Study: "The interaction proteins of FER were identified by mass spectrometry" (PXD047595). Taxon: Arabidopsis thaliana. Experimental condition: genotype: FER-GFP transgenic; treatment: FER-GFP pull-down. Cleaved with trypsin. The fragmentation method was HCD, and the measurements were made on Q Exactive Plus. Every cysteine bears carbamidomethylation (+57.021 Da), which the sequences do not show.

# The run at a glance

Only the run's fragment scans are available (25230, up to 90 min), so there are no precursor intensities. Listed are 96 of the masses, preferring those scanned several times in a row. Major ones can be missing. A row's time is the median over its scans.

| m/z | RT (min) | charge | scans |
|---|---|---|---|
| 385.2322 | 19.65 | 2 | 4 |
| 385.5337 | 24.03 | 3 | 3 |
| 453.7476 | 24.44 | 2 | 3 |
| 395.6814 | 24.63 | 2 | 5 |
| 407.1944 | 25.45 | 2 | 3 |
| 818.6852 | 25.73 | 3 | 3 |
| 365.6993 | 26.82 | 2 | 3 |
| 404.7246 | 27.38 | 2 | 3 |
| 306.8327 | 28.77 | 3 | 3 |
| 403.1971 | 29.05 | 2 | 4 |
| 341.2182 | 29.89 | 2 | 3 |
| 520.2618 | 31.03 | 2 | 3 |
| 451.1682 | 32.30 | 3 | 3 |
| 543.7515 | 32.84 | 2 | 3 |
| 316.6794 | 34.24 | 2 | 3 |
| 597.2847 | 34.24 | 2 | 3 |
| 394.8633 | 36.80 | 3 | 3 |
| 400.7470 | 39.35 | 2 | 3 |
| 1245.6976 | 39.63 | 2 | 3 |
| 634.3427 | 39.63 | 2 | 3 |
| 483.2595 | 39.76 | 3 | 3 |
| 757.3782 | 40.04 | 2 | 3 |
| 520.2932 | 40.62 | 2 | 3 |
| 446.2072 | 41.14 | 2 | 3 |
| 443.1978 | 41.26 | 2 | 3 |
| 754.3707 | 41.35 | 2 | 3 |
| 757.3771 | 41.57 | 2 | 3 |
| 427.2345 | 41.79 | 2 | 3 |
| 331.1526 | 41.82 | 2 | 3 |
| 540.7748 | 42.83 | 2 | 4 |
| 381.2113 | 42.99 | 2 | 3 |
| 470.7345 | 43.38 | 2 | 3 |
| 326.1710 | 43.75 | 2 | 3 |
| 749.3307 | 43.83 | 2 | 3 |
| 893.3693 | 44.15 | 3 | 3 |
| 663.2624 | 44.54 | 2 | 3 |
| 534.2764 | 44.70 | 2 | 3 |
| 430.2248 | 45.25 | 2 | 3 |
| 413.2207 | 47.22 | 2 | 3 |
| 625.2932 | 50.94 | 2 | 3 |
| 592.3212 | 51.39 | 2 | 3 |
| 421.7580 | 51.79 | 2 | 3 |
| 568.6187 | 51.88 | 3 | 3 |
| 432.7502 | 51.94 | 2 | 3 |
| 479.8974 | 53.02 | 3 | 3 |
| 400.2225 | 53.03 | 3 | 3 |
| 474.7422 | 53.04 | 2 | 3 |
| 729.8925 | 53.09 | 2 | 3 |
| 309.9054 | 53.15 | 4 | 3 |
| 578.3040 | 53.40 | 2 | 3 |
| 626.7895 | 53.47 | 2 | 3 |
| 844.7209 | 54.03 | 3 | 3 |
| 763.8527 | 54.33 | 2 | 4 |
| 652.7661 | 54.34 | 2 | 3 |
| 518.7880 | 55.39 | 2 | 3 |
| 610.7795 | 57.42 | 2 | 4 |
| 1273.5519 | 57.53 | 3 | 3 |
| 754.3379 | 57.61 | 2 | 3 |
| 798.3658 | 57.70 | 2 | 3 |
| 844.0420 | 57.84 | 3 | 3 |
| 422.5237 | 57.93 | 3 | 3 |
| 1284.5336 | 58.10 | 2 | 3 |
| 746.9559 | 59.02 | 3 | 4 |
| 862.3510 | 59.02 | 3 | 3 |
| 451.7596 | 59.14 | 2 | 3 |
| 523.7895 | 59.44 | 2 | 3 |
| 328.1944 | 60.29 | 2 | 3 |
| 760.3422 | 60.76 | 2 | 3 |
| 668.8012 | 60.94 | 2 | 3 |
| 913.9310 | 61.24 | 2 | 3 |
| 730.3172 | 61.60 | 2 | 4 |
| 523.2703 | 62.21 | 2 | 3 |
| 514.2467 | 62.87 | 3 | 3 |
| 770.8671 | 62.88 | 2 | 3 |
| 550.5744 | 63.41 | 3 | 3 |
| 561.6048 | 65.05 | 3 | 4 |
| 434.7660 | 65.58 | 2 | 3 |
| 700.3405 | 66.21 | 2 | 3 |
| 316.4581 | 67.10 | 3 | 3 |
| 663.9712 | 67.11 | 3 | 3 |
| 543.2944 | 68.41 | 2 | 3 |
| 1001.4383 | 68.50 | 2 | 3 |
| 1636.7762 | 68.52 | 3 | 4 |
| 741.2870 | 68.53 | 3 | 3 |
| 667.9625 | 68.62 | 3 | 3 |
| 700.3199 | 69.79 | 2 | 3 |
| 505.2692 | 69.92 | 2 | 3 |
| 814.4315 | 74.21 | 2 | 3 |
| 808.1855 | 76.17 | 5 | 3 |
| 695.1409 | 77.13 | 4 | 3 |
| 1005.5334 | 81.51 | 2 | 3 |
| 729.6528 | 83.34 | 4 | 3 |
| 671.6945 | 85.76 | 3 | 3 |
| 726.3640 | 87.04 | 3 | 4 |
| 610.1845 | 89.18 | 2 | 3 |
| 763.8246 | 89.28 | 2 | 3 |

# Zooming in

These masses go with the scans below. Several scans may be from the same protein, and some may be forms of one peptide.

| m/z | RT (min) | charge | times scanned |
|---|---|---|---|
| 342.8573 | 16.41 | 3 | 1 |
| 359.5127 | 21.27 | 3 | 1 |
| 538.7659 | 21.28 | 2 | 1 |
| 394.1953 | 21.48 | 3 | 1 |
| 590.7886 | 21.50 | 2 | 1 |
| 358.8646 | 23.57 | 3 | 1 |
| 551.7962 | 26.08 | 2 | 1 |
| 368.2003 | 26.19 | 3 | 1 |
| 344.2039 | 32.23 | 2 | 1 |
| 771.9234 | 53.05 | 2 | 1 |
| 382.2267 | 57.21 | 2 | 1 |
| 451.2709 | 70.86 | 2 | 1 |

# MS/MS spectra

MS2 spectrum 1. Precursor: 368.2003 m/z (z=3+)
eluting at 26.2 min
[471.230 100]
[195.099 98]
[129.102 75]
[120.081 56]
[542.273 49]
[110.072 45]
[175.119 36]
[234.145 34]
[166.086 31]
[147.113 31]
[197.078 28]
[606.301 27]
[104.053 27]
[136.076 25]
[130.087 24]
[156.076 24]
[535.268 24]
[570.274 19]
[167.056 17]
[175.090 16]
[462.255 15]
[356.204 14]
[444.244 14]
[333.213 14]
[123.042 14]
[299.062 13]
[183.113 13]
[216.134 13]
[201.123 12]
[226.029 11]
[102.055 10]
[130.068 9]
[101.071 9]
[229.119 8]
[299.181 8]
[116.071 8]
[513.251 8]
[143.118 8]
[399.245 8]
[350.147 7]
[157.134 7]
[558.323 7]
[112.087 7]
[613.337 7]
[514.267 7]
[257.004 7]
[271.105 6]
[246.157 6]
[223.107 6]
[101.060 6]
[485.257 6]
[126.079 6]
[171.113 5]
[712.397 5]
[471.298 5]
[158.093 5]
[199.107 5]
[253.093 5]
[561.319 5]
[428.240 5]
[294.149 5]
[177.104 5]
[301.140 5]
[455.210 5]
Candidates:
1) RAAGDAVEVSK - 99%
From: Mitochondrial import receptor subunit TOM9-2 (TOM9-2, Q9FNC9)
Peak annotations:
[471.230 100] [b5]
[195.099 98] [unassigned]
[129.102 75] [y1-H2O]
[120.081 56] [unassigned]
[542.273 49] [b6]
[110.072 45] [unassigned]
[175.119 36] [unassigned]
[234.145 34] [y2]
[166.086 31] [unassigned]
[147.113 31] [y1]
[197.078 28] [unassigned]
[606.301 27] [unassigned]
[104.053 27] [unassigned]
[136.076 25] [unassigned]
[130.087 24] [y1-NH3]
[156.076 24] [unassigned]
[535.268 24] [unassigned]
[570.274 19] [unassigned]
[167.056 17] [unassigned]
[175.090 16] [unassigned]
[462.255 15] [y4]
[356.204 14] [b4]
[444.244 14] [y4-H2O]
[333.213 14] [y3]
[123.042 14] [unassigned]
[299.062 13] [unassigned]
[183.113 13] [unassigned]
[216.134 13] [y2-H2O]
[201.123 12] [unassigned]
[226.029 11] [unassigned]
[102.055 10] [imm(E)]
[130.068 9] [unassigned]
[101.071 9] [unassigned]
[229.119 8] [unassigned]
[299.181 8] [b3]
[116.071 8] [unassigned]
[513.251 8] [unassigned]
[143.118 8] [unassigned]
[399.245 8] [unassigned]
[350.147 7] [unassigned]
[157.134 7] [unassigned]
[558.323 7] [unassigned]
[112.087 7] [imm(R-NH3)]
[613.337 7] [unassigned]
[514.267 7] [unassigned]
[257.004 7] [unassigned]
[271.105 6] [unassigned]
[246.157 6] [unassigned]
[223.107 6] [unassigned]
[101.060 6] [unassigned]
[485.257 6] [unassigned]
[126.079 6] [unassigned]
[171.113 5] [unassigned]
[712.397 5] [unassigned]
[471.298 5] [unassigned]
[158.093 5] [unassigned]
[199.107 5] [unassigned]
[253.093 5] [unassigned]
[561.319 5] [y5]
[428.240 5] [unassigned]
[294.149 5] [unassigned]
[177.104 5] [unassigned]
[301.140 5] [unassigned]
[455.210 5] [unassigned]

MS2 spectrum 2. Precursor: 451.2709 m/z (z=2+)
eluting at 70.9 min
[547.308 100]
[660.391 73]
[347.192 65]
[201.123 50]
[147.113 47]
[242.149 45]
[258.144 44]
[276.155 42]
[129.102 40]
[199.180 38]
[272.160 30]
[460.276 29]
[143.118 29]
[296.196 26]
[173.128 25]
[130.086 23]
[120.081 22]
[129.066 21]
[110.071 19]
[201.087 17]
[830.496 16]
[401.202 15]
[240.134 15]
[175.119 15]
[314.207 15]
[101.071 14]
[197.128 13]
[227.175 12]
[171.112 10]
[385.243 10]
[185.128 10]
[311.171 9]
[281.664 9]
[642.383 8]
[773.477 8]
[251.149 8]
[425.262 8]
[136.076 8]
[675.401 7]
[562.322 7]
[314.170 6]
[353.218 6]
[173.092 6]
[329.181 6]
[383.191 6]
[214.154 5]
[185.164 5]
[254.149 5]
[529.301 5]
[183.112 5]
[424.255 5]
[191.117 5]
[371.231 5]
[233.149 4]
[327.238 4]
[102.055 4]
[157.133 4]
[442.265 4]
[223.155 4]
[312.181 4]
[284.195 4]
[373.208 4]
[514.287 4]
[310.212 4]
Candidates:
1) AGLLSLAEK - 99%
From: Wiskott-aldrich syndrome family protein, putative (DUF1118) (RIQ1, Q9SD79)
Peak annotations:
[547.308 100] [y5]
[660.391 73] [y6]
[347.192 65] [y3]
[201.123 50] [internal LS]
[147.113 47] [y1]
[242.149 45] [b3]
[258.144 44] [y2-H2O]
[276.155 42] [y2]
[129.102 40] [y1-H2O]
[199.180 38] [internal LL-CO]
[272.160 30] [internal SLA]
[460.276 29] [y4]
[143.118 29] [internal GL-CO]
[296.196 26] [internal LLS-H2O]
[173.128 25] [internal LS-CO]
[130.086 23] [y1-NH3]
[120.081 22] [unassigned]
[129.066 21] [b2]
[110.071 19] [unassigned]
[201.087 17] [internal AE]
[830.496 16] [y8]
[401.202 15] [internal SLAE]
[240.134 15] [unassigned]
[175.119 15] [unassigned]
[314.207 15] [internal LLS]
[101.071 14] [a2]
[197.128 13] [unassigned]
[227.175 12] [internal LL]
[171.112 10] [internal GL]
[385.243 10] [internal LSLA]
[185.128 10] [internal LA]
[311.171 9] [unassigned]
[281.664 9] [unassigned]
[642.383 8] [y6-H2O]
[773.477 8] [y7]
[251.149 8] [unassigned]
[425.262 8] [unassigned]
[136.076 8] [unassigned]
[675.401 7] [unassigned]
[562.322 7] [unassigned]
[314.170 6] [internal LAE]
[353.218 6] [unassigned]
[173.092 6] [internal AE-CO]
[329.181 6] [y3-H2O]
[383.191 6] [unassigned]
[214.154 5] [a3]
[185.164 5] [unassigned]
[254.149 5] [internal SLA-H2O]
[529.301 5] [y5-H2O]
[183.112 5] [internal LS-H2O]
[424.255 5] [b5-H2O]
[191.117 5] [unassigned]
[371.231 5] [internal GLLS]
[233.149 4] [unassigned]
[327.238 4] [unassigned]
[102.055 4] [imm(E)]
[157.133 4] [internal LA-CO]
[442.265 4] [b5]
[223.155 4] [unassigned]
[312.181 4] [unassigned]
[284.195 4] [internal GLL]
[373.208 4] [unassigned]
[514.287 4] [unassigned]
[310.212 4] [unassigned]

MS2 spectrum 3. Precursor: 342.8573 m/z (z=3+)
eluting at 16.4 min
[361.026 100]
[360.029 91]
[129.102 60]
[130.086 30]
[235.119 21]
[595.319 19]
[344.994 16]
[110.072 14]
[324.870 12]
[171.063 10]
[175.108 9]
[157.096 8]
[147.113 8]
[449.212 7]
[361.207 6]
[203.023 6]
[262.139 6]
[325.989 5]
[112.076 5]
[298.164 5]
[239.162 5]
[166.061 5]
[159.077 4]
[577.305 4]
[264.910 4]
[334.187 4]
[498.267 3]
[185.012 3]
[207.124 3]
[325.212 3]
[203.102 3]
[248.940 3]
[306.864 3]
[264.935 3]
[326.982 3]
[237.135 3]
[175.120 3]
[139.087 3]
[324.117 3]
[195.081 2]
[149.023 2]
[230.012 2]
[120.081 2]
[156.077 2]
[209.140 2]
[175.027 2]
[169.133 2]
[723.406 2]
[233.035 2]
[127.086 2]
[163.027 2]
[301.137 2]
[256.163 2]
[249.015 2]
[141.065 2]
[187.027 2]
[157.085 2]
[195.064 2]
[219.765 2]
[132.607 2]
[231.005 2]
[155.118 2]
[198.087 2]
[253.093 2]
Candidates:
1) TTTKPHVDK - 99%
From: hypothetical protein (AT9943_LOCUS17204, A0A7G2F590)
Peak annotations:
[361.026 100] [unassigned]
[360.029 91] [unassigned]
[129.102 60] [y1-H2O]
[130.086 30] [y1-NH3]
[235.119 21] [unassigned]
[595.319 19] [y5]
[344.994 16] [unassigned]
[110.072 14] [imm(H)]
[324.870 12] [unassigned]
[171.063 10] [unassigned]
[175.108 9] [a2]
[157.096 8] [unassigned]
[147.113 8] [y1]
[449.212 7] [unassigned]
[361.207 6] [y3]
[203.023 6] [unassigned]
[262.139 6] [y2]
[325.989 5] [unassigned]
[112.076 5] [unassigned]
[298.164 5] [y5++]
[239.162 5] [unassigned]
[166.061 5] [unassigned]
[159.077 4] [unassigned]
[577.305 4] [y5-H2O]
[264.910 4] [unassigned]
[334.187 4] [unassigned]
[498.267 3] [y4]
[185.012 3] [unassigned]
[207.124 3] [unassigned]
[325.212 3] [unassigned]
[203.102 3] [b2]
[248.940 3] [unassigned]
[306.864 3] [unassigned]
[264.935 3] [unassigned]
[326.982 3] [unassigned]
[237.135 3] [unassigned]
[175.120 3] [unassigned]
[139.087 3] [unassigned]
[324.117 3] [unassigned]
[195.081 2] [unassigned]
[149.023 2] [unassigned]
[230.012 2] [unassigned]
[120.081 2] [unassigned]
[156.077 2] [unassigned]
[209.140 2] [unassigned]
[175.027 2] [unassigned]
[169.133 2] [unassigned]
[723.406 2] [unassigned]
[233.035 2] [unassigned]
[127.086 2] [unassigned]
[163.027 2] [unassigned]
[301.137 2] [unassigned]
[256.163 2] [unassigned]
[249.015 2] [unassigned]
[141.065 2] [unassigned]
[187.027 2] [unassigned]
[157.085 2] [unassigned]
[195.064 2] [unassigned]
[219.765 2] [unassigned]
[132.607 2] [unassigned]
[231.005 2] [unassigned]
[155.118 2] [unassigned]
[198.087 2] [unassigned]
[253.093 2] [unassigned]

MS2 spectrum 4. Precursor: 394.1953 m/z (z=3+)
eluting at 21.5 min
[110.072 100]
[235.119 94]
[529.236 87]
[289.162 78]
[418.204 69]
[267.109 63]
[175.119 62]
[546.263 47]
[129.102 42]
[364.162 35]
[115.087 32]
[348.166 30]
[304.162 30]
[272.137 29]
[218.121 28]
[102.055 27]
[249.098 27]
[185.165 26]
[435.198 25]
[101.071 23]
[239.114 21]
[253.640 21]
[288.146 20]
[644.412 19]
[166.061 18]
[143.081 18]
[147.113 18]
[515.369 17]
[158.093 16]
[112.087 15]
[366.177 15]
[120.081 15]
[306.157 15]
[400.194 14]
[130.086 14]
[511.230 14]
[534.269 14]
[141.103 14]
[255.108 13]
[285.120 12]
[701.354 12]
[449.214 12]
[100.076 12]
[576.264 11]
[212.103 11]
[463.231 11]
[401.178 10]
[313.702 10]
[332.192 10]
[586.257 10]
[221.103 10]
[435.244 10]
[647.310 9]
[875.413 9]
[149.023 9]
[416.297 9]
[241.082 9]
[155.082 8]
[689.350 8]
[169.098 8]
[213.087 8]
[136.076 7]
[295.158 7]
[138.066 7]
Candidates:
1) APHEVTQENR - 99%
From: Exportin-2 (CAS, Q9ZPY7)
Peak annotations:
[110.072 100] [imm(H)]
[235.119 94] [internal PH]
[529.236 87] [y4-NH3]
[289.162 78] [y2]
[418.204 69] [y3]
[267.109 63] [internal HE]
[175.119 62] [y1]
[546.263 47] [y4]
[129.102 42] [unassigned]
[364.162 35] [internal PHE]
[115.087 32] [unassigned]
[348.166 30] [internal HEV-H2O]
[304.162 30] [unassigned]
[272.137 29] [y2-NH3]
[218.121 28] [unassigned]
[102.055 27] [imm(E)]
[249.098 27] [internal HE-H2O]
[185.165 26] [unassigned]
[435.198 25] [b4]
[101.071 23] [imm(Q)]
[239.114 21] [internal HE-CO]
[253.640 21] [unassigned]
[288.146 20] [b3-H2O]
[644.412 19] [unassigned]
[166.061 18] [unassigned]
[143.081 18] [unassigned]
[147.113 18] [unassigned]
[515.369 17] [unassigned]
[158.093 16] [y1-NH3]
[112.087 15] [imm(R-NH3)]
[366.177 15] [internal HEV]
[120.081 15] [unassigned]
[306.157 15] [b3]
[400.194 14] [y3-H2O]
[130.086 14] [unassigned]
[511.230 14] [unassigned]
[534.269 14] [b5]
[141.103 14] [a2]
[255.108 13] [unassigned]
[285.120 12] [unassigned]
[701.354 12] [unassigned]
[449.214 12] [unassigned]
[100.076 12] [unassigned]
[576.264 11] [unassigned]
[212.103 11] [unassigned]
[463.231 11] [internal PHEV]
[401.178 10] [y3-NH3]
[313.702 10] [unassigned]
[332.192 10] [unassigned]
[586.257 10] [unassigned]
[221.103 10] [unassigned]
[435.244 10] [unassigned]
[647.310 9] [y5]
[875.413 9] [y7]
[149.023 9] [unassigned]
[416.297 9] [unassigned]
[241.082 9] [unassigned]
[155.082 8] [unassigned]
[689.350 8] [unassigned]
[169.098 8] [b2]
[213.087 8] [unassigned]
[136.076 7] [unassigned]
[295.158 7] [unassigned]
[138.066 7] [unassigned]

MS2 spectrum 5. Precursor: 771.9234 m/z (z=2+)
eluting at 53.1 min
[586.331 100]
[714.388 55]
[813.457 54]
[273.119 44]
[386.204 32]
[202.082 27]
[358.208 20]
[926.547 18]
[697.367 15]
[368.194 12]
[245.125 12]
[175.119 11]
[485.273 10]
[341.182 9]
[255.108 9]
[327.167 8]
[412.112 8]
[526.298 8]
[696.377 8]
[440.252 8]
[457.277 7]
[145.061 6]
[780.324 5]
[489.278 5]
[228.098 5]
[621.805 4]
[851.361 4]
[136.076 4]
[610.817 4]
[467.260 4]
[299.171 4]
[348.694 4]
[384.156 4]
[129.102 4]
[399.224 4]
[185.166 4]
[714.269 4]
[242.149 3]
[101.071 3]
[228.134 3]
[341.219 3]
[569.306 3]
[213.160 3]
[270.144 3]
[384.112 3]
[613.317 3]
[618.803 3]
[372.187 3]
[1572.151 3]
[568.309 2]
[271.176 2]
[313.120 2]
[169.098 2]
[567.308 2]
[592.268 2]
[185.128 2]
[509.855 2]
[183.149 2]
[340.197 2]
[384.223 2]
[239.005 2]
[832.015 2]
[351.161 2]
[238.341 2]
Candidates: unknown

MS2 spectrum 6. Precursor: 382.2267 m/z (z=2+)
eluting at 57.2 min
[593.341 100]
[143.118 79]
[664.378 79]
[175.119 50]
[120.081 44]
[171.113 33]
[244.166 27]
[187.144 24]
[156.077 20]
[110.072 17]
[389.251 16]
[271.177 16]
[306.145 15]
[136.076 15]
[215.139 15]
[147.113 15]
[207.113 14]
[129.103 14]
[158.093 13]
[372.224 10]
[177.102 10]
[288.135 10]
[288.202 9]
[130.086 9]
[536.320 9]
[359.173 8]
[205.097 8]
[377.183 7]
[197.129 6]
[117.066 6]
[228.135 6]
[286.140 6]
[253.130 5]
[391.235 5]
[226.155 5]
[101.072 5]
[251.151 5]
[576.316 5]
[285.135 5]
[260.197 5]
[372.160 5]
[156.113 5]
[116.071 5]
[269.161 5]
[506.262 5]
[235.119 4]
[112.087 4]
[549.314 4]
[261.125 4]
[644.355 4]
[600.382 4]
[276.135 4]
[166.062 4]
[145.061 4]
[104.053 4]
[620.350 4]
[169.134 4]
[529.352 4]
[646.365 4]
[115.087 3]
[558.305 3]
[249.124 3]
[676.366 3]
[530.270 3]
Candidates:
1) VAGFTIR - 99%
From: ATP synthase subunit delta, chloroplastic (ATPD, Q9SSS9)
Peak annotations:
[593.341 100] [y5]
[143.118 79] [a2]
[664.378 79] [y6]
[175.119 50] [y1]
[120.081 44] [imm(F)]
[171.113 33] [b2]
[244.166 27] [unassigned]
[187.144 24] [internal TI-CO]
[156.077 20] [unassigned]
[110.072 17] [unassigned]
[389.251 16] [y3]
[271.177 16] [y2-NH3]
[306.145 15] [internal GFT]
[136.076 15] [unassigned]
[215.139 15] [internal TI]
[147.113 15] [unassigned]
[207.113 14] [unassigned]
[129.103 14] [unassigned]
[158.093 13] [y1-NH3]
[372.224 10] [y3-NH3]
[177.102 10] [internal GF-CO]
[288.135 10] [internal GFT-H2O]
[288.202 9] [y2]
[130.086 9] [unassigned]
[536.320 9] [y4]
[359.173 8] [unassigned]
[205.097 8] [internal GF]
[377.183 7] [internal AGFT]
[197.129 6] [internal TI-H2O]
[117.066 6] [unassigned]
[228.135 6] [b3]
[286.140 6] [unassigned]
[253.130 5] [unassigned]
[391.235 5] [unassigned]
[226.155 5] [unassigned]
[101.072 5] [unassigned]
[251.151 5] [unassigned]
[576.316 5] [y5-NH3]
[285.135 5] [unassigned]
[260.197 5] [unassigned]
[372.160 5] [unassigned]
[156.113 5] [unassigned]
[116.071 5] [unassigned]
[269.161 5] [unassigned]
[506.262 5] [unassigned]
[235.119 4] [unassigned]
[112.087 4] [imm(R-NH3)]
[549.314 4] [unassigned]
[261.125 4] [unassigned]
[644.355 4] [unassigned]
[600.382 4] [unassigned]
[276.135 4] [internal AGF]
[166.062 4] [unassigned]
[145.061 4] [unassigned]
[104.053 4] [unassigned]
[620.350 4] [unassigned]
[169.134 4] [unassigned]
[529.352 4] [unassigned]
[646.365 4] [y6-H2O]
[115.087 3] [unassigned]
[558.305 3] [unassigned]
[249.124 3] [internal FT]
[676.366 3] [unassigned]
[530.270 3] [unassigned]

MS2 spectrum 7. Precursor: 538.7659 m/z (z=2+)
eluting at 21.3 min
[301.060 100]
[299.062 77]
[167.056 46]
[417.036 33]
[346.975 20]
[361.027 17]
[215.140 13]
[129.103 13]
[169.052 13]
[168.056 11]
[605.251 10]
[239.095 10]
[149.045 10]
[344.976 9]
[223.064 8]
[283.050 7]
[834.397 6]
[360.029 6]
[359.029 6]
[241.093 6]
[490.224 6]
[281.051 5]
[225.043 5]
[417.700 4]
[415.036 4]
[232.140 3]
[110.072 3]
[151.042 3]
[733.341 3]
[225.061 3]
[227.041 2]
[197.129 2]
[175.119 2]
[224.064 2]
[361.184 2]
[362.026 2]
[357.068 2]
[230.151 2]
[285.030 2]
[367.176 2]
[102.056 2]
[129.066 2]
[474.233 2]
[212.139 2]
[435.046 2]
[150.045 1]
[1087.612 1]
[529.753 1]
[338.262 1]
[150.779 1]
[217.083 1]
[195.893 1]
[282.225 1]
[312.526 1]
Candidates:
1) EITKDEEGR - 90%
From: Glutamate--tRNA ligase, cytoplasmic (At5g26710, O82462)
Peak annotations:
[301.060 100] [unassigned]
[299.062 77] [unassigned]
[167.056 46] [unassigned]
[417.036 33] [unassigned]
[346.975 20] [unassigned]
[361.027 17] [unassigned]
[215.140 13] [a2]
[129.103 13] [unassigned]
[169.052 13] [unassigned]
[168.056 11] [unassigned]
[605.251 10] [y5]
[239.095 10] [unassigned]
[149.045 10] [unassigned]
[344.976 9] [unassigned]
[223.064 8] [unassigned]
[283.050 7] [unassigned]
[834.397 6] [y7]
[360.029 6] [unassigned]
[359.029 6] [unassigned]
[241.093 6] [unassigned]
[490.224 6] [y4]
[281.051 5] [unassigned]
[225.043 5] [unassigned]
[417.700 4] [y7++]
[415.036 4] [unassigned]
[232.140 3] [y2]
[110.072 3] [unassigned]
[151.042 3] [unassigned]
[733.341 3] [y6]
[225.061 3] [unassigned]
[227.041 2] [unassigned]
[197.129 2] [unassigned]
[175.119 2] [y1]
[224.064 2] [unassigned]
[361.184 2] [y3]
[362.026 2] [unassigned]
[357.068 2] [unassigned]
[230.151 2] [unassigned]
[285.030 2] [unassigned]
[367.176 2] [y6++]
[102.056 2] [a1]
[129.066 2] [unassigned]
[474.233 2] [unassigned]
[212.139 2] [unassigned]
[435.046 2] [unassigned]
[150.045 1] [unassigned]
[1087.612 1] [unassigned]
[529.753 1] [precursor-H2O++]
[338.262 1] [unassigned]
[150.779 1] [unassigned]
[217.083 1] [unassigned]
[195.893 1] [unassigned]
[282.225 1] [unassigned]
[312.526 1] [unassigned]

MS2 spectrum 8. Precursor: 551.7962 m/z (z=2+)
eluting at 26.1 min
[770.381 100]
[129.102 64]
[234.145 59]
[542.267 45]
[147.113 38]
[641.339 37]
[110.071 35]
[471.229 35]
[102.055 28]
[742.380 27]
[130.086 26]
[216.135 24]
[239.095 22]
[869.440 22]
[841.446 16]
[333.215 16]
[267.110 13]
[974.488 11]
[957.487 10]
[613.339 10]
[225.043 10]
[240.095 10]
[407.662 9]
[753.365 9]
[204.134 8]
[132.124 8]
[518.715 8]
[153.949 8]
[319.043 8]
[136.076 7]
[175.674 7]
Same neutral mass as scan 1, in a different charge state and at about the same time. Shared peaks include scan 1's b5, b6, y1, y2 and y3.
Candidates:
1) RAAGDAVEVSK - 99%
From: Mitochondrial import receptor subunit TOM9-2 (TOM9-2, Q9FNC9)
Peak annotations:
[770.381 100] [b8]
[129.102 64] [y1-H2O]
[234.145 59] [y2]
[542.267 45] [b6]
[147.113 38] [y1]
[641.339 37] [b7]
[110.071 35] [unassigned]
[471.229 35] [b5]
[102.055 28] [imm(E)]
[742.380 27] [a8]
[130.086 26] [y1-NH3]
[216.135 24] [y2-H2O]
[239.095 22] [unassigned]
[869.440 22] [b9]
[841.446 16] [unassigned]
[333.215 16] [y3]
[267.110 13] [unassigned]
[974.488 11] [unassigned]
[957.487 10] [unassigned]
[613.339 10] [a7]
[225.043 10] [unassigned]
[240.095 10] [unassigned]
[407.662 9] [unassigned]
[753.365 9] [b8-NH3]
[204.134 8] [unassigned]
[132.124 8] [unassigned]
[518.715 8] [unassigned]
[153.949 8] [unassigned]
[319.043 8] [unassigned]
[136.076 7] [unassigned]
[175.674 7] [unassigned]

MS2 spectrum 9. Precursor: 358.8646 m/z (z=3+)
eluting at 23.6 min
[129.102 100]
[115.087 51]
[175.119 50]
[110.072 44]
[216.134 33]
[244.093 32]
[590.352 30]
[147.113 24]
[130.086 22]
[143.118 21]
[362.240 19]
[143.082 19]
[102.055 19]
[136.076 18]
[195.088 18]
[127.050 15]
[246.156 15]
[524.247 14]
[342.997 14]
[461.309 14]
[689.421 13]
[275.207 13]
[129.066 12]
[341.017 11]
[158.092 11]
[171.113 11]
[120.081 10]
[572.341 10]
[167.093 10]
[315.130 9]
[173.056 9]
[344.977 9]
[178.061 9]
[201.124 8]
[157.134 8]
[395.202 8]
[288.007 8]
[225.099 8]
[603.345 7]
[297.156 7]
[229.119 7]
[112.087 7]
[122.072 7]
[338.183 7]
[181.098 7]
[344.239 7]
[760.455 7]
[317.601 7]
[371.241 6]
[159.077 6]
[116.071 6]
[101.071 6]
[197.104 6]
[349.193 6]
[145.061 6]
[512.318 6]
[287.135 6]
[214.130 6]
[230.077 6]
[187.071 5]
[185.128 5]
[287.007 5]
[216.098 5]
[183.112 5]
Candidates:
1) AAGDAVEVSKK - 99%
From: Mitochondrial import receptor subunit TOM9-2 (TOM9-2, Q9FNC9)
Peak annotations:
[129.102 100] [y1-H2O]
[115.087 51] [a2]
[175.119 50] [unassigned]
[110.072 44] [unassigned]
[216.134 33] [unassigned]
[244.093 32] [internal AGD]
[590.352 30] [y5]
[147.113 24] [y1]
[130.086 22] [y1-NH3]
[143.118 21] [unassigned]
[362.240 19] [y3]
[143.082 19] [b2]
[102.055 19] [imm(E)]
[136.076 18] [unassigned]
[195.088 18] [unassigned]
[127.050 15] [unassigned]
[246.156 15] [unassigned]
[524.247 14] [unassigned]
[342.997 14] [unassigned]
[461.309 14] [y4]
[689.421 13] [y6]
[275.207 13] [y2]
[129.066 12] [unassigned]
[341.017 11] [unassigned]
[158.092 11] [unassigned]
[171.113 11] [unassigned]
[120.081 10] [unassigned]
[572.341 10] [y5-H2O]
[167.093 10] [unassigned]
[315.130 9] [b4]
[173.056 9] [unassigned]
[344.977 9] [unassigned]
[178.061 9] [unassigned]
[201.124 8] [unassigned]
[157.134 8] [unassigned]
[395.202 8] [unassigned]
[288.007 8] [unassigned]
[225.099 8] [unassigned]
[603.345 7] [unassigned]
[297.156 7] [unassigned]
[229.119 7] [unassigned]
[112.087 7] [unassigned]
[122.072 7] [unassigned]
[338.183 7] [unassigned]
[181.098 7] [unassigned]
[344.239 7] [unassigned]
[760.455 7] [y7]
[317.601 7] [unassigned]
[371.241 6] [unassigned]
[159.077 6] [unassigned]
[116.071 6] [unassigned]
[101.071 6] [unassigned]
[197.104 6] [unassigned]
[349.193 6] [unassigned]
[145.061 6] [unassigned]
[512.318 6] [unassigned]
[287.135 6] [a4]
[214.130 6] [unassigned]
[230.077 6] [unassigned]
[187.071 5] [unassigned]
[185.128 5] [unassigned]
[287.007 5] [unassigned]
[216.098 5] [unassigned]
[183.112 5] [unassigned]

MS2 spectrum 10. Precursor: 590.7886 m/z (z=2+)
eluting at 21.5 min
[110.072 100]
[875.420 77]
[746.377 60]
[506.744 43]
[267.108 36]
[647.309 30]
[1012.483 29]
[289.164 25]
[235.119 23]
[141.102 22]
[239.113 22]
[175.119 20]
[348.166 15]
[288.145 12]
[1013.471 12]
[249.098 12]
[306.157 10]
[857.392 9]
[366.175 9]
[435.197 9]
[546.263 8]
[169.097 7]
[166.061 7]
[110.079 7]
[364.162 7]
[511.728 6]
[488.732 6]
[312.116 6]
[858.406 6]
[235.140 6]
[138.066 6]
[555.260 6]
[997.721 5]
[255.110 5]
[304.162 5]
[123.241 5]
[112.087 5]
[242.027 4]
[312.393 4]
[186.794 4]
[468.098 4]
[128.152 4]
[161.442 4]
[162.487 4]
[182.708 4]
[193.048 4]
The same neutral mass as scan 4, at another charge and at about the same time. Recurring here: scan 4's b2, b3, b4, y1, y2, y4, y5 and y7.
Candidates:
1) APHEVTQENR - 99%
From: Exportin-2 (CAS, Q9ZPY7)
Peak annotations:
[110.072 100] [imm(H)]
[875.420 77] [y7]
[746.377 60] [y6]
[506.744 43] [y8++]
[267.108 36] [internal HE]
[647.309 30] [y5]
[1012.483 29] [y8]
[289.164 25] [y2]
[235.119 23] [internal PH]
[141.102 22] [a2]
[239.113 22] [internal HE-CO]
[175.119 20] [y1]
[348.166 15] [internal HEV-H2O]
[288.145 12] [b3-H2O]
[1013.471 12] [unassigned]
[249.098 12] [internal HE-H2O]
[306.157 10] [b3]
[857.392 9] [unassigned]
[366.175 9] [internal HEV]
[435.197 9] [b4]
[546.263 8] [y4]
[169.097 7] [b2]
[166.061 7] [unassigned]
[110.079 7] [unassigned]
[364.162 7] [internal PHE]
[511.728 6] [unassigned]
[488.732 6] [unassigned]
[312.116 6] [unassigned]
[858.406 6] [y7-NH3]
[235.140 6] [unassigned]
[138.066 6] [unassigned]
[555.260 6] [unassigned]
[997.721 5] [unassigned]
[255.110 5] [unassigned]
[304.162 5] [unassigned]
[123.241 5] [unassigned]
[112.087 5] [imm(R-NH3)]
[242.027 4] [unassigned]
[312.393 4] [unassigned]
[186.794 4] [unassigned]
[468.098 4] [unassigned]
[128.152 4] [unassigned]
[161.442 4] [unassigned]
[162.487 4] [unassigned]
[182.708 4] [unassigned]
[193.048 4] [unassigned]

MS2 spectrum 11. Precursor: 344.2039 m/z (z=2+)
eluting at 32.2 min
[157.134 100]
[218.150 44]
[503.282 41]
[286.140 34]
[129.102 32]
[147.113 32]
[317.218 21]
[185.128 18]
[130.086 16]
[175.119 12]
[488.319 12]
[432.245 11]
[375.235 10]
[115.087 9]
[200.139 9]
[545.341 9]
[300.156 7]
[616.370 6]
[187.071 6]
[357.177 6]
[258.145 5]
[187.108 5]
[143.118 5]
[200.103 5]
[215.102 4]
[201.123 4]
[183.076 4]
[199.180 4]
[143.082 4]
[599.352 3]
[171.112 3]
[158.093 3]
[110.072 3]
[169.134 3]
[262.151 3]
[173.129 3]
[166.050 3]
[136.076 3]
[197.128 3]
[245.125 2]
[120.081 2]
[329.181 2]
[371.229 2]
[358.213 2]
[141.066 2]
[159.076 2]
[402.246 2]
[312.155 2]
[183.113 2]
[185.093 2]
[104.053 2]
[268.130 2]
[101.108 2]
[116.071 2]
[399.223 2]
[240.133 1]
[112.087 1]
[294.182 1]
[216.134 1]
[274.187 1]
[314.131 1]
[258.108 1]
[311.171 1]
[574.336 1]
Candidates:
1) ALADVAK - 99%
From: ATP synthase subunit delta, chloroplastic (ATPD, Q9SSS9)
Peak annotations:
[157.134 100] [a2]
[218.150 44] [y2]
[503.282 41] [y5]
[286.140 34] [internal ADV]
[129.102 32] [y1-H2O]
[147.113 32] [y1]
[317.218 21] [y3]
[185.128 18] [b2]
[130.086 16] [y1-NH3]
[175.119 12] [unassigned]
[488.319 12] [unassigned]
[432.245 11] [y4]
[375.235 10] [unassigned]
[115.087 9] [unassigned]
[200.139 9] [y2-H2O]
[545.341 9] [unassigned]
[300.156 7] [internal LAD]
[616.370 6] [y6]
[187.071 6] [internal AD]
[357.177 6] [internal ADVA]
[258.145 5] [unassigned]
[187.108 5] [internal DV-CO]
[143.118 5] [internal VA-CO]
[200.103 5] [unassigned]
[215.102 4] [internal DV]
[201.123 4] [y2-NH3]
[183.076 4] [unassigned]
[199.180 4] [unassigned]
[143.082 4] [unassigned]
[599.352 3] [unassigned]
[171.112 3] [internal VA]
[158.093 3] [unassigned]
[110.072 3] [unassigned]
[169.134 3] [unassigned]
[262.151 3] [unassigned]
[173.129 3] [unassigned]
[166.050 3] [unassigned]
[136.076 3] [unassigned]
[197.128 3] [unassigned]
[245.125 2] [unassigned]
[120.081 2] [unassigned]
[329.181 2] [unassigned]
[371.229 2] [unassigned]
[358.213 2] [unassigned]
[141.066 2] [unassigned]
[159.076 2] [internal AD-CO]
[402.246 2] [unassigned]
[312.155 2] [unassigned]
[183.113 2] [unassigned]
[185.093 2] [unassigned]
[104.053 2] [unassigned]
[268.130 2] [unassigned]
[101.108 2] [imm(K)]
[116.071 2] [unassigned]
[399.223 2] [internal LADV]
[240.133 1] [unassigned]
[112.087 1] [unassigned]
[294.182 1] [unassigned]
[216.134 1] [unassigned]
[274.187 1] [unassigned]
[314.131 1] [unassigned]
[258.108 1] [unassigned]
[311.171 1] [unassigned]
[574.336 1] [unassigned]

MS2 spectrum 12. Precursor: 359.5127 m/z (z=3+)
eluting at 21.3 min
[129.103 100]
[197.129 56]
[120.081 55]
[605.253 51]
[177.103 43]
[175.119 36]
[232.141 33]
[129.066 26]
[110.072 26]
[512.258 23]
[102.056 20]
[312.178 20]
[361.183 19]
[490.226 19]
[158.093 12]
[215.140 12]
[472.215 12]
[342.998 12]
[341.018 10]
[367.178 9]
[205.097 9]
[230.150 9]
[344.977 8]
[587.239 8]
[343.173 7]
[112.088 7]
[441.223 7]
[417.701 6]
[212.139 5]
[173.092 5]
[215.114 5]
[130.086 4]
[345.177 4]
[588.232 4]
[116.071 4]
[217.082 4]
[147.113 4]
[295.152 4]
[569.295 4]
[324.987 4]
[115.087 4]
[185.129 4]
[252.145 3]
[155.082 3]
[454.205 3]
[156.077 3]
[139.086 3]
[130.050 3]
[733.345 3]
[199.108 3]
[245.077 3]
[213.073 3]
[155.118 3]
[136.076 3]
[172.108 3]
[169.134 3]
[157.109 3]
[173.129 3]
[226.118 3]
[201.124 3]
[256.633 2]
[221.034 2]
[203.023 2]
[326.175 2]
Same neutral mass as scan 7, in a different charge state and at about the same time. Recurring here: that scan's y1, y2, y3, y4, y5, y6, y6++ and y7++.
Candidates:
1) EITKDEEGR - 99%
From: Glutamate--tRNA ligase, cytoplasmic (At5g26710, O82462)
Peak annotations:
[129.103 100] [unassigned]
[197.129 56] [unassigned]
[120.081 55] [unassigned]
[605.253 51] [y5]
[177.103 43] [unassigned]
[175.119 36] [y1]
[232.141 33] [y2]
[129.066 26] [unassigned]
[110.072 26] [unassigned]
[512.258 23] [unassigned]
[102.056 20] [a1]
[312.178 20] [unassigned]
[361.183 19] [y3]
[490.226 19] [y4]
[158.093 12] [y1-NH3]
[215.140 12] [a2]
[472.215 12] [y4-H2O]
[342.998 12] [unassigned]
[341.018 10] [unassigned]
[367.178 9] [y6++]
[205.097 9] [unassigned]
[230.150 9] [unassigned]
[344.977 8] [unassigned]
[587.239 8] [y5-H2O]
[343.173 7] [y3-H2O]
[112.088 7] [imm(R-NH3)]
[441.223 7] [unassigned]
[417.701 6] [y7++]
[212.139 5] [unassigned]
[173.092 5] [unassigned]
[215.114 5] [y2-NH3]
[130.086 4] [unassigned]
[345.177 4] [internal TKD]
[588.232 4] [y5-NH3]
[116.071 4] [unassigned]
[217.082 4] [unassigned]
[147.113 4] [unassigned]
[295.152 4] [unassigned]
[569.295 4] [b5-H2O]
[324.987 4] [unassigned]
[115.087 4] [unassigned]
[185.129 4] [unassigned]
[252.145 3] [unassigned]
[155.082 3] [unassigned]
[454.205 3] [unassigned]
[156.077 3] [unassigned]
[139.086 3] [unassigned]
[130.050 3] [unassigned]
[733.345 3] [y6]
[199.108 3] [unassigned]
[245.077 3] [unassigned]
[213.073 3] [unassigned]
[155.118 3] [unassigned]
[136.076 3] [unassigned]
[172.108 3] [unassigned]
[169.134 3] [unassigned]
[157.109 3] [y1-H2O]
[173.129 3] [unassigned]
[226.118 3] [unassigned]
[201.124 3] [unassigned]
[256.633 2] [unassigned]
[221.034 2] [unassigned]
[203.023 2] [unassigned]
[326.175 2] [b3-H2O]

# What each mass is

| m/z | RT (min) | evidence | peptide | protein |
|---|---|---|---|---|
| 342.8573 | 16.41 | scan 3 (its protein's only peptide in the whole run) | TTTKPHVDK | hypothetical protein (A0A7G2F590) (rests on one peptide) |
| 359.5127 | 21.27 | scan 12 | EITKDEEGR | At5g26710 |
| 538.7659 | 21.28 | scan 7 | EITKDEEGR | At5g26710 |
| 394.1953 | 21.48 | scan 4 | APHEVTQENR | CAS |
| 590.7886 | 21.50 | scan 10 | APHEVTQENR | CAS |
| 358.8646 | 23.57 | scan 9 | AAGDAVEVSKK | TOM9-2 |
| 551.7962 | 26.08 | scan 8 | RAAGDAVEVSK | TOM9-2 |
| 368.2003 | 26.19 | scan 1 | RAAGDAVEVSK | TOM9-2 |
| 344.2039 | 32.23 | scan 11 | ALADVAK | ATPD |
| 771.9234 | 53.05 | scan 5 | no label | - |
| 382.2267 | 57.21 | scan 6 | VAGFTIR | ATPD |
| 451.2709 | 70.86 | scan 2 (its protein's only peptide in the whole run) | AGLLSLAEK | RIQ1 (rests on one peptide) |

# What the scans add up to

- Scans 1, 8 and 9: 2 peptides of Mitochondrial import receptor subunit TOM9-2 (TOM9-2, Q9FNC9). These scans cover residues 33-44 of its 99 residues.
- Scans 6 and 11: 2 peptides of ATP synthase subunit delta, chloroplastic (ATPD, Q9SSS9). These scans cover residues 58-64 and 195-201 of its 234 residues.